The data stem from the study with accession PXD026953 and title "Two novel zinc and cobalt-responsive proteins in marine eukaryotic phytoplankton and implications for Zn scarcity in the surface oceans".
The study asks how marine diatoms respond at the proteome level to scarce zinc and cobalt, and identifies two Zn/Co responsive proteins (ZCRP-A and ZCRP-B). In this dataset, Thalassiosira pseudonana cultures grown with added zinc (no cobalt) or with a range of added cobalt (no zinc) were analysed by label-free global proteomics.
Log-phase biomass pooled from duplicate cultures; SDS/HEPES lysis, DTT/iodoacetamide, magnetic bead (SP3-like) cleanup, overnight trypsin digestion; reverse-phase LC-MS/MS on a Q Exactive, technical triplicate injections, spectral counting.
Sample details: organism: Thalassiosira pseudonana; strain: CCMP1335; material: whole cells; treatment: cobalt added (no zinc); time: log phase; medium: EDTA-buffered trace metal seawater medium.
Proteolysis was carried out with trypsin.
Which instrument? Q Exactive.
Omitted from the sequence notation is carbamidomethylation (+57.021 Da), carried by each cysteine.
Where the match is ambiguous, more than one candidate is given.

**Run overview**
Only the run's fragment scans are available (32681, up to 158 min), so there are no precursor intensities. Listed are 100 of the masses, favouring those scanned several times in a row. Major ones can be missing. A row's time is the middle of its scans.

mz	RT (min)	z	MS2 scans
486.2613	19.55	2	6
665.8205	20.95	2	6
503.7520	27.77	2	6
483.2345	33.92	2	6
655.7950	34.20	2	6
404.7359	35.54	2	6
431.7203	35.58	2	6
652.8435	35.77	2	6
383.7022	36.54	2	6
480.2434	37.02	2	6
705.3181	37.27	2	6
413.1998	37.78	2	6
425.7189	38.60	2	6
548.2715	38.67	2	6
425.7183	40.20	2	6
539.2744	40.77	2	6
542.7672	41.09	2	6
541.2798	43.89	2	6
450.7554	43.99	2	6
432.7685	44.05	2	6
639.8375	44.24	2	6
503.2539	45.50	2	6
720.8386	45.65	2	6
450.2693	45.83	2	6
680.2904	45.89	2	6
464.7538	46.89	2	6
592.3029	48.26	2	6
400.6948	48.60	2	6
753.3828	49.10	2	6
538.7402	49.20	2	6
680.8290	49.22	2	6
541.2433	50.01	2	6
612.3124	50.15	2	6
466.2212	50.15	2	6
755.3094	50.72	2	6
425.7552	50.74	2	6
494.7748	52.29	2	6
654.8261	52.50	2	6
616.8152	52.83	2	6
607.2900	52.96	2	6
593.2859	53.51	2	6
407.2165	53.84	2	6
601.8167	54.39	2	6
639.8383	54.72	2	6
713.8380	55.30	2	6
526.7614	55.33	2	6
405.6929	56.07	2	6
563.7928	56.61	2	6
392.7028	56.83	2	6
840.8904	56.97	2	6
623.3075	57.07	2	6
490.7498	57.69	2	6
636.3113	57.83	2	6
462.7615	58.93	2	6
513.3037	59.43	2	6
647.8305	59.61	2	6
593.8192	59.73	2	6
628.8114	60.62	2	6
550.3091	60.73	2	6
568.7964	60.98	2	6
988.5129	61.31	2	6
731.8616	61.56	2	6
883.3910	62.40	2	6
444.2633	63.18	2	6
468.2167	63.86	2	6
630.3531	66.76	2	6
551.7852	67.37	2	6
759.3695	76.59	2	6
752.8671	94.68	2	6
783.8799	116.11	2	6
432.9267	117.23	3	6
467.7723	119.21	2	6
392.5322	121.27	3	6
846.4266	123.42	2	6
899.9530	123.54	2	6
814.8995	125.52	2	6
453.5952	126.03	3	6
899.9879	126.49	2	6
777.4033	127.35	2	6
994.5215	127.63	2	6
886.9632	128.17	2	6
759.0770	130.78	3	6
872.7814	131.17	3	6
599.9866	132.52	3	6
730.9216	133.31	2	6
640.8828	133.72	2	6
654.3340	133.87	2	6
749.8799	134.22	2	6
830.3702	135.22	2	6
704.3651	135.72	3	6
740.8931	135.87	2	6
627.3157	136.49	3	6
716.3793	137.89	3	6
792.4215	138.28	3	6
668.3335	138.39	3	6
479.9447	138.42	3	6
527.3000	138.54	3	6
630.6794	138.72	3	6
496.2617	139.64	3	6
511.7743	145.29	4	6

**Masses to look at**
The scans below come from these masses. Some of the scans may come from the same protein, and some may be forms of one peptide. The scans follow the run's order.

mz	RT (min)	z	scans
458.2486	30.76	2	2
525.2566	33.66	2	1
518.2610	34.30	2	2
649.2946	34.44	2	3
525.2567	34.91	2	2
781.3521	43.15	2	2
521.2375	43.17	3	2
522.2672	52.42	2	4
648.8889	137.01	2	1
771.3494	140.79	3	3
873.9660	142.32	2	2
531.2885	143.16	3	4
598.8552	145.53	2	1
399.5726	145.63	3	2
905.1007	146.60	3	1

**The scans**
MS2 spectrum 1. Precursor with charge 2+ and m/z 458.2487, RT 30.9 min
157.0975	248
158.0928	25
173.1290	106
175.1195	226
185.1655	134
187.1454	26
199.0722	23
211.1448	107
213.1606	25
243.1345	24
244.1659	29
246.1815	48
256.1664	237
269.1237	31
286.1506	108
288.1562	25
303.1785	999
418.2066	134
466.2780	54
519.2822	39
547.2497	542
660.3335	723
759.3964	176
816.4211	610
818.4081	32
Suggested sequence: VGVIEDQR
How sure: almost certain
Protein: Heat shock protein (THAPSDRAFT_268500, B8BY36, Thalassiosira pseudonana)
Identified fragments: 175.1195 = y1 | 303.1785 = y2 | 418.2066 = y3 | 547.2497 = y4 | 660.3335 = y5 | 759.3964 = y6 | 816.4211 = y7 | 157.0975 = b2 | 256.1664 = b3 | 158.0928 = y1-NH3 | 286.1506 = y2-NH3 | 185.1655 = internal-VI-CO | 213.1606 = internal-VI | 243.1345 = internal-IE

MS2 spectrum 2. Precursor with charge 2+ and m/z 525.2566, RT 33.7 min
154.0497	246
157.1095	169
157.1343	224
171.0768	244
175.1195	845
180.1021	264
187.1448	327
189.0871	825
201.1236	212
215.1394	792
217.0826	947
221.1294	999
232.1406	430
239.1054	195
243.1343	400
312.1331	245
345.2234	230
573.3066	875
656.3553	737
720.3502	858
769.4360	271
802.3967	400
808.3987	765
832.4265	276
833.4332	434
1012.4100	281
Suggested sequence: SELM(+15.99)NNLGR
How sure: almost certain
Protein: Heat shock protein (THAPSDRAFT_268500, B8BY36, Thalassiosira pseudonana)
Identified fragments: 175.1195 = y1 | 232.1406 = y2 | 345.2234 = y3 | 573.3066 = y5 | 720.3502 = y6 | 833.4332 = y7 | 217.0826 = b2 | 157.1095 = y1-H2O | 769.4360 = y7-CH4SO | 189.0871 = a2 | 215.1394 = internal-EL-CO | 243.1343 = internal-EL

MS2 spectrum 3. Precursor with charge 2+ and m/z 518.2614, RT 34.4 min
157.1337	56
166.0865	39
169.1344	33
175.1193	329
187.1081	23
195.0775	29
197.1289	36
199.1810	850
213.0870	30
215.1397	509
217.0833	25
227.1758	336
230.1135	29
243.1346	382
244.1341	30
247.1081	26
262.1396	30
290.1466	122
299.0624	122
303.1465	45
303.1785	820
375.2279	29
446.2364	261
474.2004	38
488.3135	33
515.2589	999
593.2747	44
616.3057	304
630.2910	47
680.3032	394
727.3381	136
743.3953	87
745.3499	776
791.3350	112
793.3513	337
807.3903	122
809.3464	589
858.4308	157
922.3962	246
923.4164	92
Suggested sequence: LLESM(+15.99)GVDR
How sure: almost certain
Protein: ribose-phosphate diphosphokinase (PRS1, B8BTT5, Thalassiosira pseudonana)
Identified fragments: 175.1193 = y1 | 290.1466 = y2 | 446.2364 = y4 | 593.2747 = y5 | 680.3032 = y6 | 809.3464 = y7 | 227.1758 = b2 | 616.3057 = y6-CH4SO | 745.3499 = y7-CH4SO | 791.3350 = y7-H2O | 858.4308 = y8-CH4SO | 199.1810 = a2

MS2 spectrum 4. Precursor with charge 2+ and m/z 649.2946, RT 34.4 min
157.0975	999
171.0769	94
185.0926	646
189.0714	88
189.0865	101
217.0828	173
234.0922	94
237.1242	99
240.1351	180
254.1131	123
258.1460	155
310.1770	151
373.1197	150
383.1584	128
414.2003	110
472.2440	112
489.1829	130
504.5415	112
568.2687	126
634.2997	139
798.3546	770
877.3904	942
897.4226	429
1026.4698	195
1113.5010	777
Suggested sequence: SPSEVTEEEYK
How sure: almost certain
Protein: Heat shock protein (THAPSDRAFT_268500, B8BY36, Thalassiosira pseudonana)
Identified fragments: 310.1770 = y2 | 568.2687 = y4 | 798.3546 = y6 | 897.4226 = y7 | 1026.4698 = y8 | 1113.5010 = y9 | 185.0926 = b2 | 254.1131 = b3-H2O | 383.1584 = b4-H2O | 157.0975 = a2 | 189.0865 = internal-SE-CO | 217.0828 = internal-SE | 489.1829 = internal-TEEE

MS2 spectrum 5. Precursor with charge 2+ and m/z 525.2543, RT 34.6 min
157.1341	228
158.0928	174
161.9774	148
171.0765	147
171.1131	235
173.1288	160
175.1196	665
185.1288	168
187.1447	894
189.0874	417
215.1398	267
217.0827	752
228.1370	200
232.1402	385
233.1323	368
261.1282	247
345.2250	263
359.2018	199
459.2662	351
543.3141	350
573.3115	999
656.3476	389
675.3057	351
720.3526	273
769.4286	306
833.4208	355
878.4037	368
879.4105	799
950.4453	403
Same precursor as scan 2. The peaks in common include scan 2's b2, y1, y2, y3, y5, y6 and y7.
Suggested sequence: SELM(+15.99)NNLGR
How sure: almost certain
Protein: Heat shock protein (THAPSDRAFT_268500, B8BY36, Thalassiosira pseudonana)
Identified fragments: 175.1196 = y1 | 232.1402 = y2 | 345.2250 = y3 | 459.2662 = y4 | 573.3115 = y5 | 720.3526 = y6 | 833.4208 = y7 | 217.0827 = b2 | 158.0928 = y1-NH3 | 656.3476 = y6-CH4SO | 769.4286 = y7-CH4SO | 189.0874 = a2 | 171.1131 = internal-LG | 228.1370 = internal-NL | 233.1323 = internal-LM(+15.99)-CO | 261.1282 = internal-LM(+15.99)

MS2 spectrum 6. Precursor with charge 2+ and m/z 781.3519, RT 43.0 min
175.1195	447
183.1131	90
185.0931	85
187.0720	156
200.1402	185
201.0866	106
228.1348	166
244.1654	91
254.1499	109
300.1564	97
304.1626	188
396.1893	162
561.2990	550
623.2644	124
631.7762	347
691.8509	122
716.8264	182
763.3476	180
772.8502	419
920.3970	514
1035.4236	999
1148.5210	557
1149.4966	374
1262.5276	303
Suggested sequence: EGLNLDDEDKEER
How sure: almost certain
Protein: Heat shock protein (THAPSDRAFT_268500, B8BY36, Thalassiosira pseudonana)
Identified fragments: 175.1195 = y1 | 304.1626 = y2 | 561.2990 = y4 | 920.3970 = y7 | 1035.4236 = y8 | 1148.5210 = y9 | 631.7762 = y10²⁺ | 716.8264 = y12²⁺ | 187.0720 = b2 | 300.1564 = b3 | 623.2644 = y10-NH3²⁺ | 396.1893 = b4-H2O | 772.8502 = p-NH3²⁺ | 200.1402 = internal-LN-CO | 228.1348 = internal-LN

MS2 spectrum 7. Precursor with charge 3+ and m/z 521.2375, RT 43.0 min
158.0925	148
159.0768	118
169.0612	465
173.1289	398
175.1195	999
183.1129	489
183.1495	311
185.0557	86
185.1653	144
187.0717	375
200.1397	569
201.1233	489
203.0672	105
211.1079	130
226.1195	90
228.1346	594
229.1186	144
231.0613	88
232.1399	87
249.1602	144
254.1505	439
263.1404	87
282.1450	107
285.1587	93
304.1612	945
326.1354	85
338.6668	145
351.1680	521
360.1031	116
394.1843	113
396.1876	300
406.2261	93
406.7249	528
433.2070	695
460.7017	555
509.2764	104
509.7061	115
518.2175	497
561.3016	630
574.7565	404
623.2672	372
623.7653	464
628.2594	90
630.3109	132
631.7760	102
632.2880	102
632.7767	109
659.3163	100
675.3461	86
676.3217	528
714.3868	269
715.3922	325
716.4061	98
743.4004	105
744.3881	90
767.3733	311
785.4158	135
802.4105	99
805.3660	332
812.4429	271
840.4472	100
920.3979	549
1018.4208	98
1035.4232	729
Same neutral mass as scan 6, at another charge and at about the same time. Shared peaks include scan 6's b2, y1, y2, y4, y7, y8 and y10²⁺.
Suggested sequence: EGLNLDDEDKEER
How sure: almost certain
Protein: Heat shock protein (THAPSDRAFT_268500, B8BY36, Thalassiosira pseudonana)
Identified fragments: 175.1195 = y1 | 304.1612 = y2 | 433.2070 = y3 | 561.3016 = y4 | 676.3217 = y5 | 338.6668 = y5²⁺ | 805.3660 = y6 | 920.3979 = y7 | 460.7017 = y7²⁺ | 1035.4232 = y8 | 518.2175 = y8²⁺ | 574.7565 = y9²⁺ | 631.7760 = y10²⁺ | 187.0717 = b2 | 158.0925 = y1-NH3 | 394.1843 = y6-H2O²⁺ | 509.7061 = y8-NH3²⁺ | 623.2672 = y10-NH3²⁺ | 169.0612 = b2-H2O | 282.1450 = b3-H2O | 396.1876 = b4-H2O | 509.2764 = b5-H2O | 159.0768 = a2 | 200.1397 = internal-LN-CO | 201.1233 = internal-LD-CO | 203.0672 = internal-DD-CO | 228.1346 = internal-LN | 229.1186 = internal-LD | 231.0613 = internal-DD | 360.1031 = internal-DDE | 623.7653 = y10-NH3²⁺ 13C

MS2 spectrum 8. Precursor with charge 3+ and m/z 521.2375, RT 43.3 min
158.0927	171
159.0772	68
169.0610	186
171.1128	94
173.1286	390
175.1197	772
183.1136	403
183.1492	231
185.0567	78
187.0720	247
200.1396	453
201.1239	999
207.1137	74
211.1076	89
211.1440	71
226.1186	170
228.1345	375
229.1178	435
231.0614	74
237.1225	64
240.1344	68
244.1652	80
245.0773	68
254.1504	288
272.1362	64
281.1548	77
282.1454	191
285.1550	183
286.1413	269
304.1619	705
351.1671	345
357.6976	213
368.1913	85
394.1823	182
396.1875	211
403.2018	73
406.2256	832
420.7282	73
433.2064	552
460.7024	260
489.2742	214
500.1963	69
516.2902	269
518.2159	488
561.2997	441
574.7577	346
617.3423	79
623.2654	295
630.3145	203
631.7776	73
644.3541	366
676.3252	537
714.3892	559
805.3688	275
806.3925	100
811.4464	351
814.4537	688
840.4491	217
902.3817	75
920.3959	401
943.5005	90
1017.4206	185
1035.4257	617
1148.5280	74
The same precursor as scan 7 and at about the same time. The peaks in common include that scan's y5, y6, y7, y7²⁺, y8, y8²⁺, y9²⁺ and y10²⁺.
Suggested sequence: EGLNLDDEDKEER
How sure: almost certain
Protein: Heat shock protein (THAPSDRAFT_268500, B8BY36, Thalassiosira pseudonana)
Identified fragments: 175.1197 = y1 | 304.1619 = y2 | 433.2064 = y3 | 561.2997 = y4 | 281.1548 = y4²⁺ | 676.3252 = y5 | 805.3688 = y6 | 920.3959 = y7 | 460.7024 = y7²⁺ | 1035.4257 = y8 | 518.2159 = y8²⁺ | 574.7577 = y9²⁺ | 631.7776 = y10²⁺ | 187.0720 = b2 | 158.0927 = y1-NH3 | 394.1823 = y6-H2O²⁺ | 902.3817 = y7-H2O | 1017.4206 = y8-H2O | 623.2654 = y10-NH3²⁺ | 169.0610 = b2-H2O | 282.1454 = b3-H2O | 396.1875 = b4-H2O | 159.0772 = a2 | 171.1128 = internal-GL | 200.1396 = internal-LN-CO | 201.1239 = internal-LD-CO | 228.1345 = internal-LN | 229.1178 = internal-LD | 231.0614 = internal-DD | 245.0773 = internal-DE | 285.1550 = internal-GLN

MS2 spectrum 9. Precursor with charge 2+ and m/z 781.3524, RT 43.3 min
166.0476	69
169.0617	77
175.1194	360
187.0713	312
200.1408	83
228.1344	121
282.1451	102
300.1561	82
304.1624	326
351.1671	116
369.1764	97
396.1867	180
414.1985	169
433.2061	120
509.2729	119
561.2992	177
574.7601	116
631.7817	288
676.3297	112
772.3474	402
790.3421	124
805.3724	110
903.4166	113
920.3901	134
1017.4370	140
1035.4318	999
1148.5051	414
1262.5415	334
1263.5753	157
The same neutral mass as scan 7, at another charge and at about the same time. Recurring here: scan 7's y3, y4, y5, y6, y7, y8, y9²⁺ and y10²⁺.
Suggested sequence: EGLNLDDEDKEER
How sure: almost certain
Protein: Heat shock protein (THAPSDRAFT_268500, B8BY36, Thalassiosira pseudonana)
Identified fragments: 175.1194 = y1 | 304.1624 = y2 | 433.2061 = y3 | 561.2992 = y4 | 676.3297 = y5 | 805.3724 = y6 | 920.3901 = y7 | 1035.4318 = y8 | 1148.5051 = y9 | 574.7601 = y9²⁺ | 1262.5415 = y10 | 631.7817 = y10²⁺ | 187.0713 = b2 | 300.1561 = b3 | 414.1985 = b4 | 169.0617 = b2-H2O | 282.1451 = b3-H2O | 396.1867 = b4-H2O | 509.2729 = b5-H2O | 772.3474 = p-H2O²⁺ | 200.1408 = internal-LN-CO | 228.1344 = internal-LN

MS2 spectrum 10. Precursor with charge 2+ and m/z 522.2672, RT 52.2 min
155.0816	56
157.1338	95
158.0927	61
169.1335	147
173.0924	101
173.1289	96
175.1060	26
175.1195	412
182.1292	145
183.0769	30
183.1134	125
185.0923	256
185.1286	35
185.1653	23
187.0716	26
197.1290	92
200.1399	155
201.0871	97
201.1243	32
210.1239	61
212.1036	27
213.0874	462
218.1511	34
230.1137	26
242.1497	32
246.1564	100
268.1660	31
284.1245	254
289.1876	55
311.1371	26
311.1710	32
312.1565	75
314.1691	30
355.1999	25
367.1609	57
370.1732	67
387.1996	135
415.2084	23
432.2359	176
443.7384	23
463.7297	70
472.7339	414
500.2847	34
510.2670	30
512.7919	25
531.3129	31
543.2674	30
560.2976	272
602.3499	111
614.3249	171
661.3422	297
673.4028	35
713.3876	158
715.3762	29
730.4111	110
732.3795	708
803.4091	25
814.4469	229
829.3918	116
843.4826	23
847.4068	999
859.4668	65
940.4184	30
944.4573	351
Suggested sequence: VPDATQWAR
How sure: almost certain
Protein: Uncharacterized protein (THAPSDRAFT_22899, B8C3T2, Thalassiosira pseudonana)
Identified fragments: 175.1195 = y1 | 246.1564 = y2 | 432.2359 = y3 | 560.2976 = y4 | 661.3422 = y5 | 732.3795 = y6 | 847.4068 = y7 | 944.4573 = y8 | 472.7339 = y8²⁺ | 197.1290 = b2 | 312.1565 = b3 | 158.0927 = y1-NH3 | 415.2084 = y3-NH3 | 543.2674 = y4-NH3 | 829.3918 = y7-H2O | 463.7297 = y8-H2O²⁺ | 169.1335 = a2 | 155.0816 = internal-AT-H2O | 173.0924 = internal-AT | 185.0923 = internal-PD-CO | 187.0716 = internal-DA | 212.1036 = internal-TQ-H2O | 213.0874 = internal-PD | 230.1137 = internal-TQ | 284.1245 = internal-PDA

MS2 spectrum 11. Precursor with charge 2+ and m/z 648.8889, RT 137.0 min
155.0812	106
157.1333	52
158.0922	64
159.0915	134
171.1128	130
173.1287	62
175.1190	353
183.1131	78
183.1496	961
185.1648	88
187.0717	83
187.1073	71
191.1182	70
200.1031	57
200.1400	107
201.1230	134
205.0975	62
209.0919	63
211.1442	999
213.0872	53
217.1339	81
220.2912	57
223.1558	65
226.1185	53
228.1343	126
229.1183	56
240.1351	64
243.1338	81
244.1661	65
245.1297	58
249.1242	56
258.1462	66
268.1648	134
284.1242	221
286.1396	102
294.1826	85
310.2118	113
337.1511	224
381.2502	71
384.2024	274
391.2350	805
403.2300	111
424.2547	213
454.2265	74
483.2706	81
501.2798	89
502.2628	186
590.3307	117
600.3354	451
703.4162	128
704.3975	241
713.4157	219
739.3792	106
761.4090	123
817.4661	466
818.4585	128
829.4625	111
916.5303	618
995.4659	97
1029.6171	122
Suggested sequence: GIPIVLACGKLR
How sure: more likely than not
Protein: Uncharacterized protein (CTEN210_18359, A0AAD3DCJ6, Chaetoceros tenuissimus), if the peptide is right
Identified fragments: 175.1190 = y1 | 704.3975 = y6 | 817.4661 = y7 | 916.5303 = y8 | 1029.6171 = y9 | 171.1128 = b2 | 268.1648 = b3 | 381.2502 = b4 | 158.0922 = y1-NH3 | 310.2118 = internal-PIV

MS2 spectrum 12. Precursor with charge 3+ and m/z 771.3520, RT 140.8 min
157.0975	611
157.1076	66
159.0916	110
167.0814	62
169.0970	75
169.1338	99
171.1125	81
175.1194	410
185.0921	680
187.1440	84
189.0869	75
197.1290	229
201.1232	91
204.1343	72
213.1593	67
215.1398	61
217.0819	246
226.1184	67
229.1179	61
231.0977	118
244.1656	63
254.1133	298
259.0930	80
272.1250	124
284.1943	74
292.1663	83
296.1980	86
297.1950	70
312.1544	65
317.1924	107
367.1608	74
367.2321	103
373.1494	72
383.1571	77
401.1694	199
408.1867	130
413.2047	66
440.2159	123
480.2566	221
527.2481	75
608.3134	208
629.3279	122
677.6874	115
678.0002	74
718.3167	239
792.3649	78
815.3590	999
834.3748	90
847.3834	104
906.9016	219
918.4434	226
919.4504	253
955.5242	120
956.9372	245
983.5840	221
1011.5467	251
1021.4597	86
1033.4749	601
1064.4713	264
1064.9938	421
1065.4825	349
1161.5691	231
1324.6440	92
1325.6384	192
Suggested sequence: SPSEVTEEEYKDFYQSAFR
How sure: almost certain
Protein: Heat shock protein (THAPSDRAFT_268500, B8BY36, Thalassiosira pseudonana)
Identified fragments: 175.1194 = y1 | 480.2566 = y4 | 608.3134 = y5 | 918.4434 = y7 | 1033.4749 = y8 | 1161.5691 = y9 | 1324.6440 = y10 | 906.9016 = y14²⁺ | 1064.4713 = y17²⁺ | 185.0921 = b2 | 272.1250 = b3 | 401.1694 = b4 | 157.1076 = y1-H2O | 847.3834 = y13-H2O²⁺ | 167.0814 = b2-H2O | 254.1133 = b3-H2O | 383.1571 = b4-H2O | 157.0975 = a2 | 189.0869 = internal-SE-CO | 201.1232 = internal-VT | 217.0819 = internal-SE | 229.1179 = internal-EV | 231.0977 = internal-TE | 259.0930 = internal-EE | 292.1663 = internal-YK | 413.2047 = internal-PSEV | 919.4504 = y7 13C

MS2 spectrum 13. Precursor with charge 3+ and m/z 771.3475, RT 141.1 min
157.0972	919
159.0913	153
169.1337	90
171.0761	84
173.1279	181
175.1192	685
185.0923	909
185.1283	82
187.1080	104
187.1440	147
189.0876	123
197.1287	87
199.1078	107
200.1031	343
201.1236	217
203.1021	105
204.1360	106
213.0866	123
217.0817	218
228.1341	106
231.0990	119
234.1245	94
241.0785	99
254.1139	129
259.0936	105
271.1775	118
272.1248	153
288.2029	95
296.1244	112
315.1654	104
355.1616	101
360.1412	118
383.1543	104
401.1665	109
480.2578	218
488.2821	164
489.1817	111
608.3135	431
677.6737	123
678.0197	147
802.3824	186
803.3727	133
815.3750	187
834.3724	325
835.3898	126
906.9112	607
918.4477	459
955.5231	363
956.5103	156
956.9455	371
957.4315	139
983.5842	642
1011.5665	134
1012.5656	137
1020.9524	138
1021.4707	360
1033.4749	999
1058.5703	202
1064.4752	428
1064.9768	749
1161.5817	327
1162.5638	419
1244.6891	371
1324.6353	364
Same precursor as scan 12 and at about the same time. Recurring here: that scan's y1, y4, y5, y7, y8, y10, y14²⁺ and y17²⁺.
Suggested sequence: SPSEVTEEEYKDFYQSAFR
How sure: almost certain
Protein: Heat shock protein (THAPSDRAFT_268500, B8BY36, Thalassiosira pseudonana)
Identified fragments: 175.1192 = y1 | 480.2578 = y4 | 608.3135 = y5 | 918.4477 = y7 | 1033.4749 = y8 | 1324.6353 = y10 | 906.9112 = y14²⁺ | 1064.4752 = y17²⁺ | 185.0923 = b2 | 272.1248 = b3 | 401.1665 = b4 | 254.1139 = b3-H2O | 383.1543 = b4-H2O | 157.0972 = a2 | 173.1279 = internal-VT-CO | 189.0876 = internal-SE-CO | 201.1236 = internal-VT | 203.1021 = internal-TE-CO | 213.0866 = internal-TE-H2O | 217.0817 = internal-SE | 231.0990 = internal-TE | 259.0936 = internal-EE | 360.1412 = internal-TEE | 489.1817 = internal-TEEE | 1064.9768 = y17²⁺ 13C

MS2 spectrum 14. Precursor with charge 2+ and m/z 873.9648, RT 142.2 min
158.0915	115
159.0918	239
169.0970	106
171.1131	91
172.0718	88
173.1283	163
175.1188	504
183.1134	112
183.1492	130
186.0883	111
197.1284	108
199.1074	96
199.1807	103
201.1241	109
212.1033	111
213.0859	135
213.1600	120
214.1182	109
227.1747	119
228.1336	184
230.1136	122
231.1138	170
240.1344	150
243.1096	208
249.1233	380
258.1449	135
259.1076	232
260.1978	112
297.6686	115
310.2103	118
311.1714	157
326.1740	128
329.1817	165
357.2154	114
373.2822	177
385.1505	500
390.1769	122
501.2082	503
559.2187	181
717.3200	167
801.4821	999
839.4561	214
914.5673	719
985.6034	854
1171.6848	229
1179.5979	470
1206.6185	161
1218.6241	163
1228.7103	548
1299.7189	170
Suggested sequence: EFGNAGWALGSNGLLLK
How sure: almost certain
Protein: Photosynthesis system II assembly factor Ycf48/Hcf136-like domain-containing protein (THAPSDRAFT_11822, B8CFN3, Thalassiosira pseudonana)
Identified fragments: 260.1978 = y2 | 373.2822 = y3 | 801.4821 = y8 | 914.5673 = y9 | 985.6034 = y10 | 1171.6848 = y11 | 1228.7103 = y12 | 259.1076 = b2-H2O | 501.2082 = b5-H2O | 559.2187 = b6-NH3 | 249.1233 = a2 | 158.0915 = internal-NA-CO | 171.1131 = internal-LG | 172.0718 = internal-GN | 186.0883 = internal-NA | 199.1807 = internal-LL-CO | 227.1747 = internal-LL | 240.1344 = internal-LGS-H2O | 243.1096 = internal-GNA | 258.1449 = internal-LGS | 329.1817 = internal-ALGS | 390.1769 = internal-FGNA | 159.0918 = immonium W

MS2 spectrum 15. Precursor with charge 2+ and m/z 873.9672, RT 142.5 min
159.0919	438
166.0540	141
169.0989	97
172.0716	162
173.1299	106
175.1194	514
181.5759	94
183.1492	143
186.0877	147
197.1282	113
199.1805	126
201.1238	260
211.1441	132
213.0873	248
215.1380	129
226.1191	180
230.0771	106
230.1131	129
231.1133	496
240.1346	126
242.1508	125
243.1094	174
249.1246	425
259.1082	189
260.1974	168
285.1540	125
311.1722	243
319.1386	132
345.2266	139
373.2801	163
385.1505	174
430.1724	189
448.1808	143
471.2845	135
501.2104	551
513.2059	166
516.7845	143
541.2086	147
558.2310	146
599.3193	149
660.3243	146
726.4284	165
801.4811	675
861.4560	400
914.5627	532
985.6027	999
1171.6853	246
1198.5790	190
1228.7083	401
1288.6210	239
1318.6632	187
The same precursor as scan 14 and at about the same time. Shared peaks include that scan's y2, y3, y8, y9, y10, y11 and y12.
Suggested sequence: EFGNAGWALGSNGLLLK
How sure: almost certain
Protein: Photosynthesis system II assembly factor Ycf48/Hcf136-like domain-containing protein (THAPSDRAFT_11822, B8CFN3, Thalassiosira pseudonana)
Identified fragments: 260.1974 = y2 | 373.2801 = y3 | 801.4811 = y8 | 914.5627 = y9 | 985.6027 = y10 | 1171.6853 = y11 | 1228.7083 = y12 | 448.1808 = b4 | 259.1082 = b2-H2O | 430.1724 = b4-H2O | 501.2104 = b5-H2O | 558.2310 = b6-H2O | 249.1246 = a2 | 172.0716 = internal-GN | 186.0877 = internal-NA | 242.1508 = internal-ALG | 243.1094 = internal-GNA | 285.1540 = internal-NGL | 319.1386 = internal-FGN | 159.0919 = immonium W

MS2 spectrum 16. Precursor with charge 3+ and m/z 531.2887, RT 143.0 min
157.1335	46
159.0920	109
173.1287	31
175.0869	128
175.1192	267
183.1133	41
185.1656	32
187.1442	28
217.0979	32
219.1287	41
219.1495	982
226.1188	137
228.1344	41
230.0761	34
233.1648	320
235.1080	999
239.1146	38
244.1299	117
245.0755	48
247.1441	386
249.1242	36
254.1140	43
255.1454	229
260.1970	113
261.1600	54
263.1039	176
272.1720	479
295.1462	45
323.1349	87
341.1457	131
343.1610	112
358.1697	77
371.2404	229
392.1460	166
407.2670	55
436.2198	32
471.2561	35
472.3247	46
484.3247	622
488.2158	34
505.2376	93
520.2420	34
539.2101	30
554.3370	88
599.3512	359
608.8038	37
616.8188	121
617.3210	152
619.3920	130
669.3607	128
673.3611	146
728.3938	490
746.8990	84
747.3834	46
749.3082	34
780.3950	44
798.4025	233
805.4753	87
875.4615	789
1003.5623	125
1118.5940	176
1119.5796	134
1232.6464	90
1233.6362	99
Suggested sequence: VFINDKFEDIVPR
How sure: almost certain
Protein: Heat shock protein (THAPSDRAFT_268500, B8BY36, Thalassiosira pseudonana)
Identified fragments: 175.1192 = y1 | 272.1720 = y2 | 371.2404 = y3 | 484.3247 = y4 | 599.3512 = y5 | 728.3938 = y6 | 875.4615 = y7 | 1003.5623 = y8 | 1118.5940 = y9 | 616.8188 = y10²⁺ | 673.3611 = y11²⁺ | 746.8990 = y12²⁺ | 247.1441 = b2 | 255.1454 = y2-NH3 | 219.1495 = a2 | 228.1344 = internal-IN | 230.0761 = internal-ND | 233.1648 = internal-FI-CO | 244.1299 = internal-DK | 245.0755 = internal-ED | 261.1600 = internal-FI | 343.1610 = internal-IND | 358.1697 = internal-NDK | 392.1460 = internal-FED | 471.2561 = internal-INDK | 505.2376 = internal-NDKF | 520.2420 = internal-DKFE | 617.3210 = y10²⁺ 13C

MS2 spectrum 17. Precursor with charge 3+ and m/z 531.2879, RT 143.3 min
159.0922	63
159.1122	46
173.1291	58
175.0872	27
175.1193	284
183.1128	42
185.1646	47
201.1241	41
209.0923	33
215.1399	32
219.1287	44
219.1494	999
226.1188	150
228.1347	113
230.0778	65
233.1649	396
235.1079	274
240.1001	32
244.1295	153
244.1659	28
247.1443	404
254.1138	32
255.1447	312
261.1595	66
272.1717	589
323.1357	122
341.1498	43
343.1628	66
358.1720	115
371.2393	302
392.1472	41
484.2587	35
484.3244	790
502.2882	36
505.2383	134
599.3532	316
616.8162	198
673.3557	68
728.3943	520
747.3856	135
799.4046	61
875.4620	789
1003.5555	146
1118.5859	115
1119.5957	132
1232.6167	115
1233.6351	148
Same precursor as scan 16 and at about the same time. Shared peaks include that scan's y4, y5, y6, y7, y8, y9, y10²⁺ and y11²⁺.
Suggested sequence: VFINDKFEDIVPR
How sure: almost certain
Protein: Heat shock protein (THAPSDRAFT_268500, B8BY36, Thalassiosira pseudonana)
Identified fragments: 175.1193 = y1 | 272.1717 = y2 | 371.2393 = y3 | 484.3244 = y4 | 599.3532 = y5 | 728.3943 = y6 | 875.4620 = y7 | 1003.5555 = y8 | 502.2882 = y8²⁺ | 1118.5859 = y9 | 1232.6167 = y10 | 616.8162 = y10²⁺ | 673.3557 = y11²⁺ | 247.1443 = b2 | 255.1447 = y2-NH3 | 219.1494 = a2 | 228.1347 = internal-IN | 230.0778 = internal-ND | 233.1649 = internal-FI-CO | 244.1295 = internal-DK | 261.1595 = internal-FI | 343.1628 = internal-IND | 358.1720 = internal-NDK | 392.1472 = internal-FED | 505.2383 = internal-NDKF | 1119.5957 = y9 13C

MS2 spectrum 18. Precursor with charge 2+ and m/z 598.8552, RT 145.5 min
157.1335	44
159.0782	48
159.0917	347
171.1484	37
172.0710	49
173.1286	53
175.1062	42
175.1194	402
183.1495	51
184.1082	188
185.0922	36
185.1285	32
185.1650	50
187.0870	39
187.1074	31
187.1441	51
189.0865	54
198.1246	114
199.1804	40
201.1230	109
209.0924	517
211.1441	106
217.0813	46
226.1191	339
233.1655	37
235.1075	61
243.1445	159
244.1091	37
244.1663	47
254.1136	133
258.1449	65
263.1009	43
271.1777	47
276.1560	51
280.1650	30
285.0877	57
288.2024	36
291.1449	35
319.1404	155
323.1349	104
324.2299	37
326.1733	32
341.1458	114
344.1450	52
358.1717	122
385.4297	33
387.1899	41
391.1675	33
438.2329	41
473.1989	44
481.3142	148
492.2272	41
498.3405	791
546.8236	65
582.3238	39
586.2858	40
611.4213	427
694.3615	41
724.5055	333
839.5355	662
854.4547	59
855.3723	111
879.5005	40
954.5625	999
Suggested sequence: NKDDIIPLLR
How sure: almost certain
Protein: Heat shock protein (THAPSDRAFT_268500, B8BY36, Thalassiosira pseudonana)
Identified fragments: 175.1194 = y1 | 288.2024 = y2 | 498.3405 = y4 | 611.4213 = y5 | 724.5055 = y6 | 839.5355 = y7 | 954.5625 = y8 | 243.1445 = b2 | 358.1717 = b3 | 473.1989 = b4 | 586.2858 = b5 | 271.1777 = y2-NH3 | 481.3142 = y4-NH3 | 226.1191 = b2-NH3 | 341.1458 = b3-NH3 | 183.1495 = internal-IP-CO | 211.1441 = internal-IP | 324.2299 = internal-IIP | 344.1450 = internal-DDI

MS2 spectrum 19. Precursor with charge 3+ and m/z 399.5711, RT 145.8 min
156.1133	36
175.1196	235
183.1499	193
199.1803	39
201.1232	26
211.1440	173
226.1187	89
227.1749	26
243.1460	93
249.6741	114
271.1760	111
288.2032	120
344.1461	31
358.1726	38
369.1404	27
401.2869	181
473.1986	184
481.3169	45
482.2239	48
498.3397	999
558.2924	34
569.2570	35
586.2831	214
The same neutral mass as scan 18, in a different charge state and at about the same time. Recurring here: scan 18's b2, b3, b4, b5, y1, y2 and y4.
Suggested sequence: NKDDIIPLLR
How sure: almost certain
Protein: Heat shock protein (THAPSDRAFT_268500, B8BY36, Thalassiosira pseudonana)
Identified fragments: 175.1196 = y1 | 288.2032 = y2 | 401.2869 = y3 | 498.3397 = y4 | 249.6741 = y4²⁺ | 243.1460 = b2 | 358.1726 = b3 | 473.1986 = b4 | 586.2831 = b5 | 271.1760 = y2-NH3 | 481.3169 = y4-NH3 | 226.1187 = b2-NH3 | 569.2570 = b5-NH3 | 558.2924 = a5 | 183.1499 = internal-IP-CO | 199.1803 = internal-II-CO | 211.1440 = internal-IP | 227.1749 = internal-II | 344.1461 = internal-DDI

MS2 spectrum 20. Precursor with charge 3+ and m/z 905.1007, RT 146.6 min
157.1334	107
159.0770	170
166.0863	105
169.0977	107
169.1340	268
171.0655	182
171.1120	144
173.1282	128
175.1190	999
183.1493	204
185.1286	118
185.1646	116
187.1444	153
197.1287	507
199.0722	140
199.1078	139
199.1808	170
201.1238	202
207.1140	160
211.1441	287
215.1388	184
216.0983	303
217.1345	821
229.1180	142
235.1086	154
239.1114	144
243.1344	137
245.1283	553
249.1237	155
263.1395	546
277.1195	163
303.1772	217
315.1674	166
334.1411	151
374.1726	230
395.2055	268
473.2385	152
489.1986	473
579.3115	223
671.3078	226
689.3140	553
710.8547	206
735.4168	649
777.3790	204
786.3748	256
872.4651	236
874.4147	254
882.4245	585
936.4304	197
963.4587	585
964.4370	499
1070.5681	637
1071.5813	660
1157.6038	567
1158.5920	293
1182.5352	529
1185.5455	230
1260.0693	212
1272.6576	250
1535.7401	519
Suggested sequence: VPFEDTVYDIDFDSPTHGYIVGAR
How sure: almost certain
Protein: Photosynthesis system II assembly factor Ycf48/Hcf136-like domain-containing protein (THAPSDRAFT_11822, B8CFN3, Thalassiosira pseudonana)
Identified fragments: 175.1190 = y1 | 303.1772 = y3 | 735.4168 = y7 | 872.4651 = y8 | 1070.5681 = y10 | 1157.6038 = y11 | 579.3115 = y11²⁺ | 963.4587 = y17²⁺ | 1185.5455 = y21²⁺ | 197.1287 = b2 | 473.2385 = b4 | 689.3140 = b6 | 671.3078 = b6-H2O | 169.1340 = a2 | 374.1726 = internal-PFE | 489.1986 = internal-PFED

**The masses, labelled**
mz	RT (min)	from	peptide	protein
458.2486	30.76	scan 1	VGVIEDQR	Heat shock protein (B8BY36)
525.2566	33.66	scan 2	SELM(+15.99)NNLGR	Heat shock protein (B8BY36)
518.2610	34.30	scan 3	LLESM(+15.99)GVDR	PRS1
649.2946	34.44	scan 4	SPSEVTEEEYK	Heat shock protein (B8BY36)
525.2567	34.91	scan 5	SELM(+15.99)NNLGR	Heat shock protein (B8BY36)
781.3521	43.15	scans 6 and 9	EGLNLDDEDKEER	Heat shock protein (B8BY36)
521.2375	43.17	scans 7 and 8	EGLNLDDEDKEER	Heat shock protein (B8BY36)
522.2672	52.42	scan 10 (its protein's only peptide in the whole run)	VPDATQWAR	Uncharacterized protein (B8C3T2) (rests on one peptide)
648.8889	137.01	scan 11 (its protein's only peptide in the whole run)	GIPIVLACGKLR (uncertain)	Uncharacterized protein (A0AAD3DCJ6), if the peptide is right (rests on one peptide)
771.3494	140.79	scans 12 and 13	SPSEVTEEEYKDFYQSAFR	Heat shock protein (B8BY36)
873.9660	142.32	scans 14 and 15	EFGNAGWALGSNGLLLK	Photosynthesis system II assembly factor Ycf48/Hcf136-like domain-containing protein (B8CFN3)
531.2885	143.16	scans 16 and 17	VFINDKFEDIVPR	Heat shock protein (B8BY36)
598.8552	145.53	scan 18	NKDDIIPLLR	Heat shock protein (B8BY36)
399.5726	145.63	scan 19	NKDDIIPLLR	Heat shock protein (B8BY36)
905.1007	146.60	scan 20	VPFEDTVYDIDFDSPTHGYIVGAR	Photosynthesis system II assembly factor Ycf48/Hcf136-like domain-containing protein (B8CFN3)

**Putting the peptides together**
- Scans 1, 2, 4, 5, 6, 7, 8, 9, 12, 13, 16, 17, 18 and 19: 7 peptides of Heat shock protein (THAPSDRAFT_268500, B8BY36, Thalassiosira pseudonana). These scans cover residues 152-160, 325-343, 396-408, 477-494 and 577-589 of its 770 residues.
- Scans 14, 15 and 20: 2 peptides of Photosynthesis system II assembly factor Ycf48/Hcf136-like domain-containing protein (THAPSDRAFT_11822, B8CFN3, Thalassiosira pseudonana). These scans cover residues 83-106 and 384-400 of its 406 residues.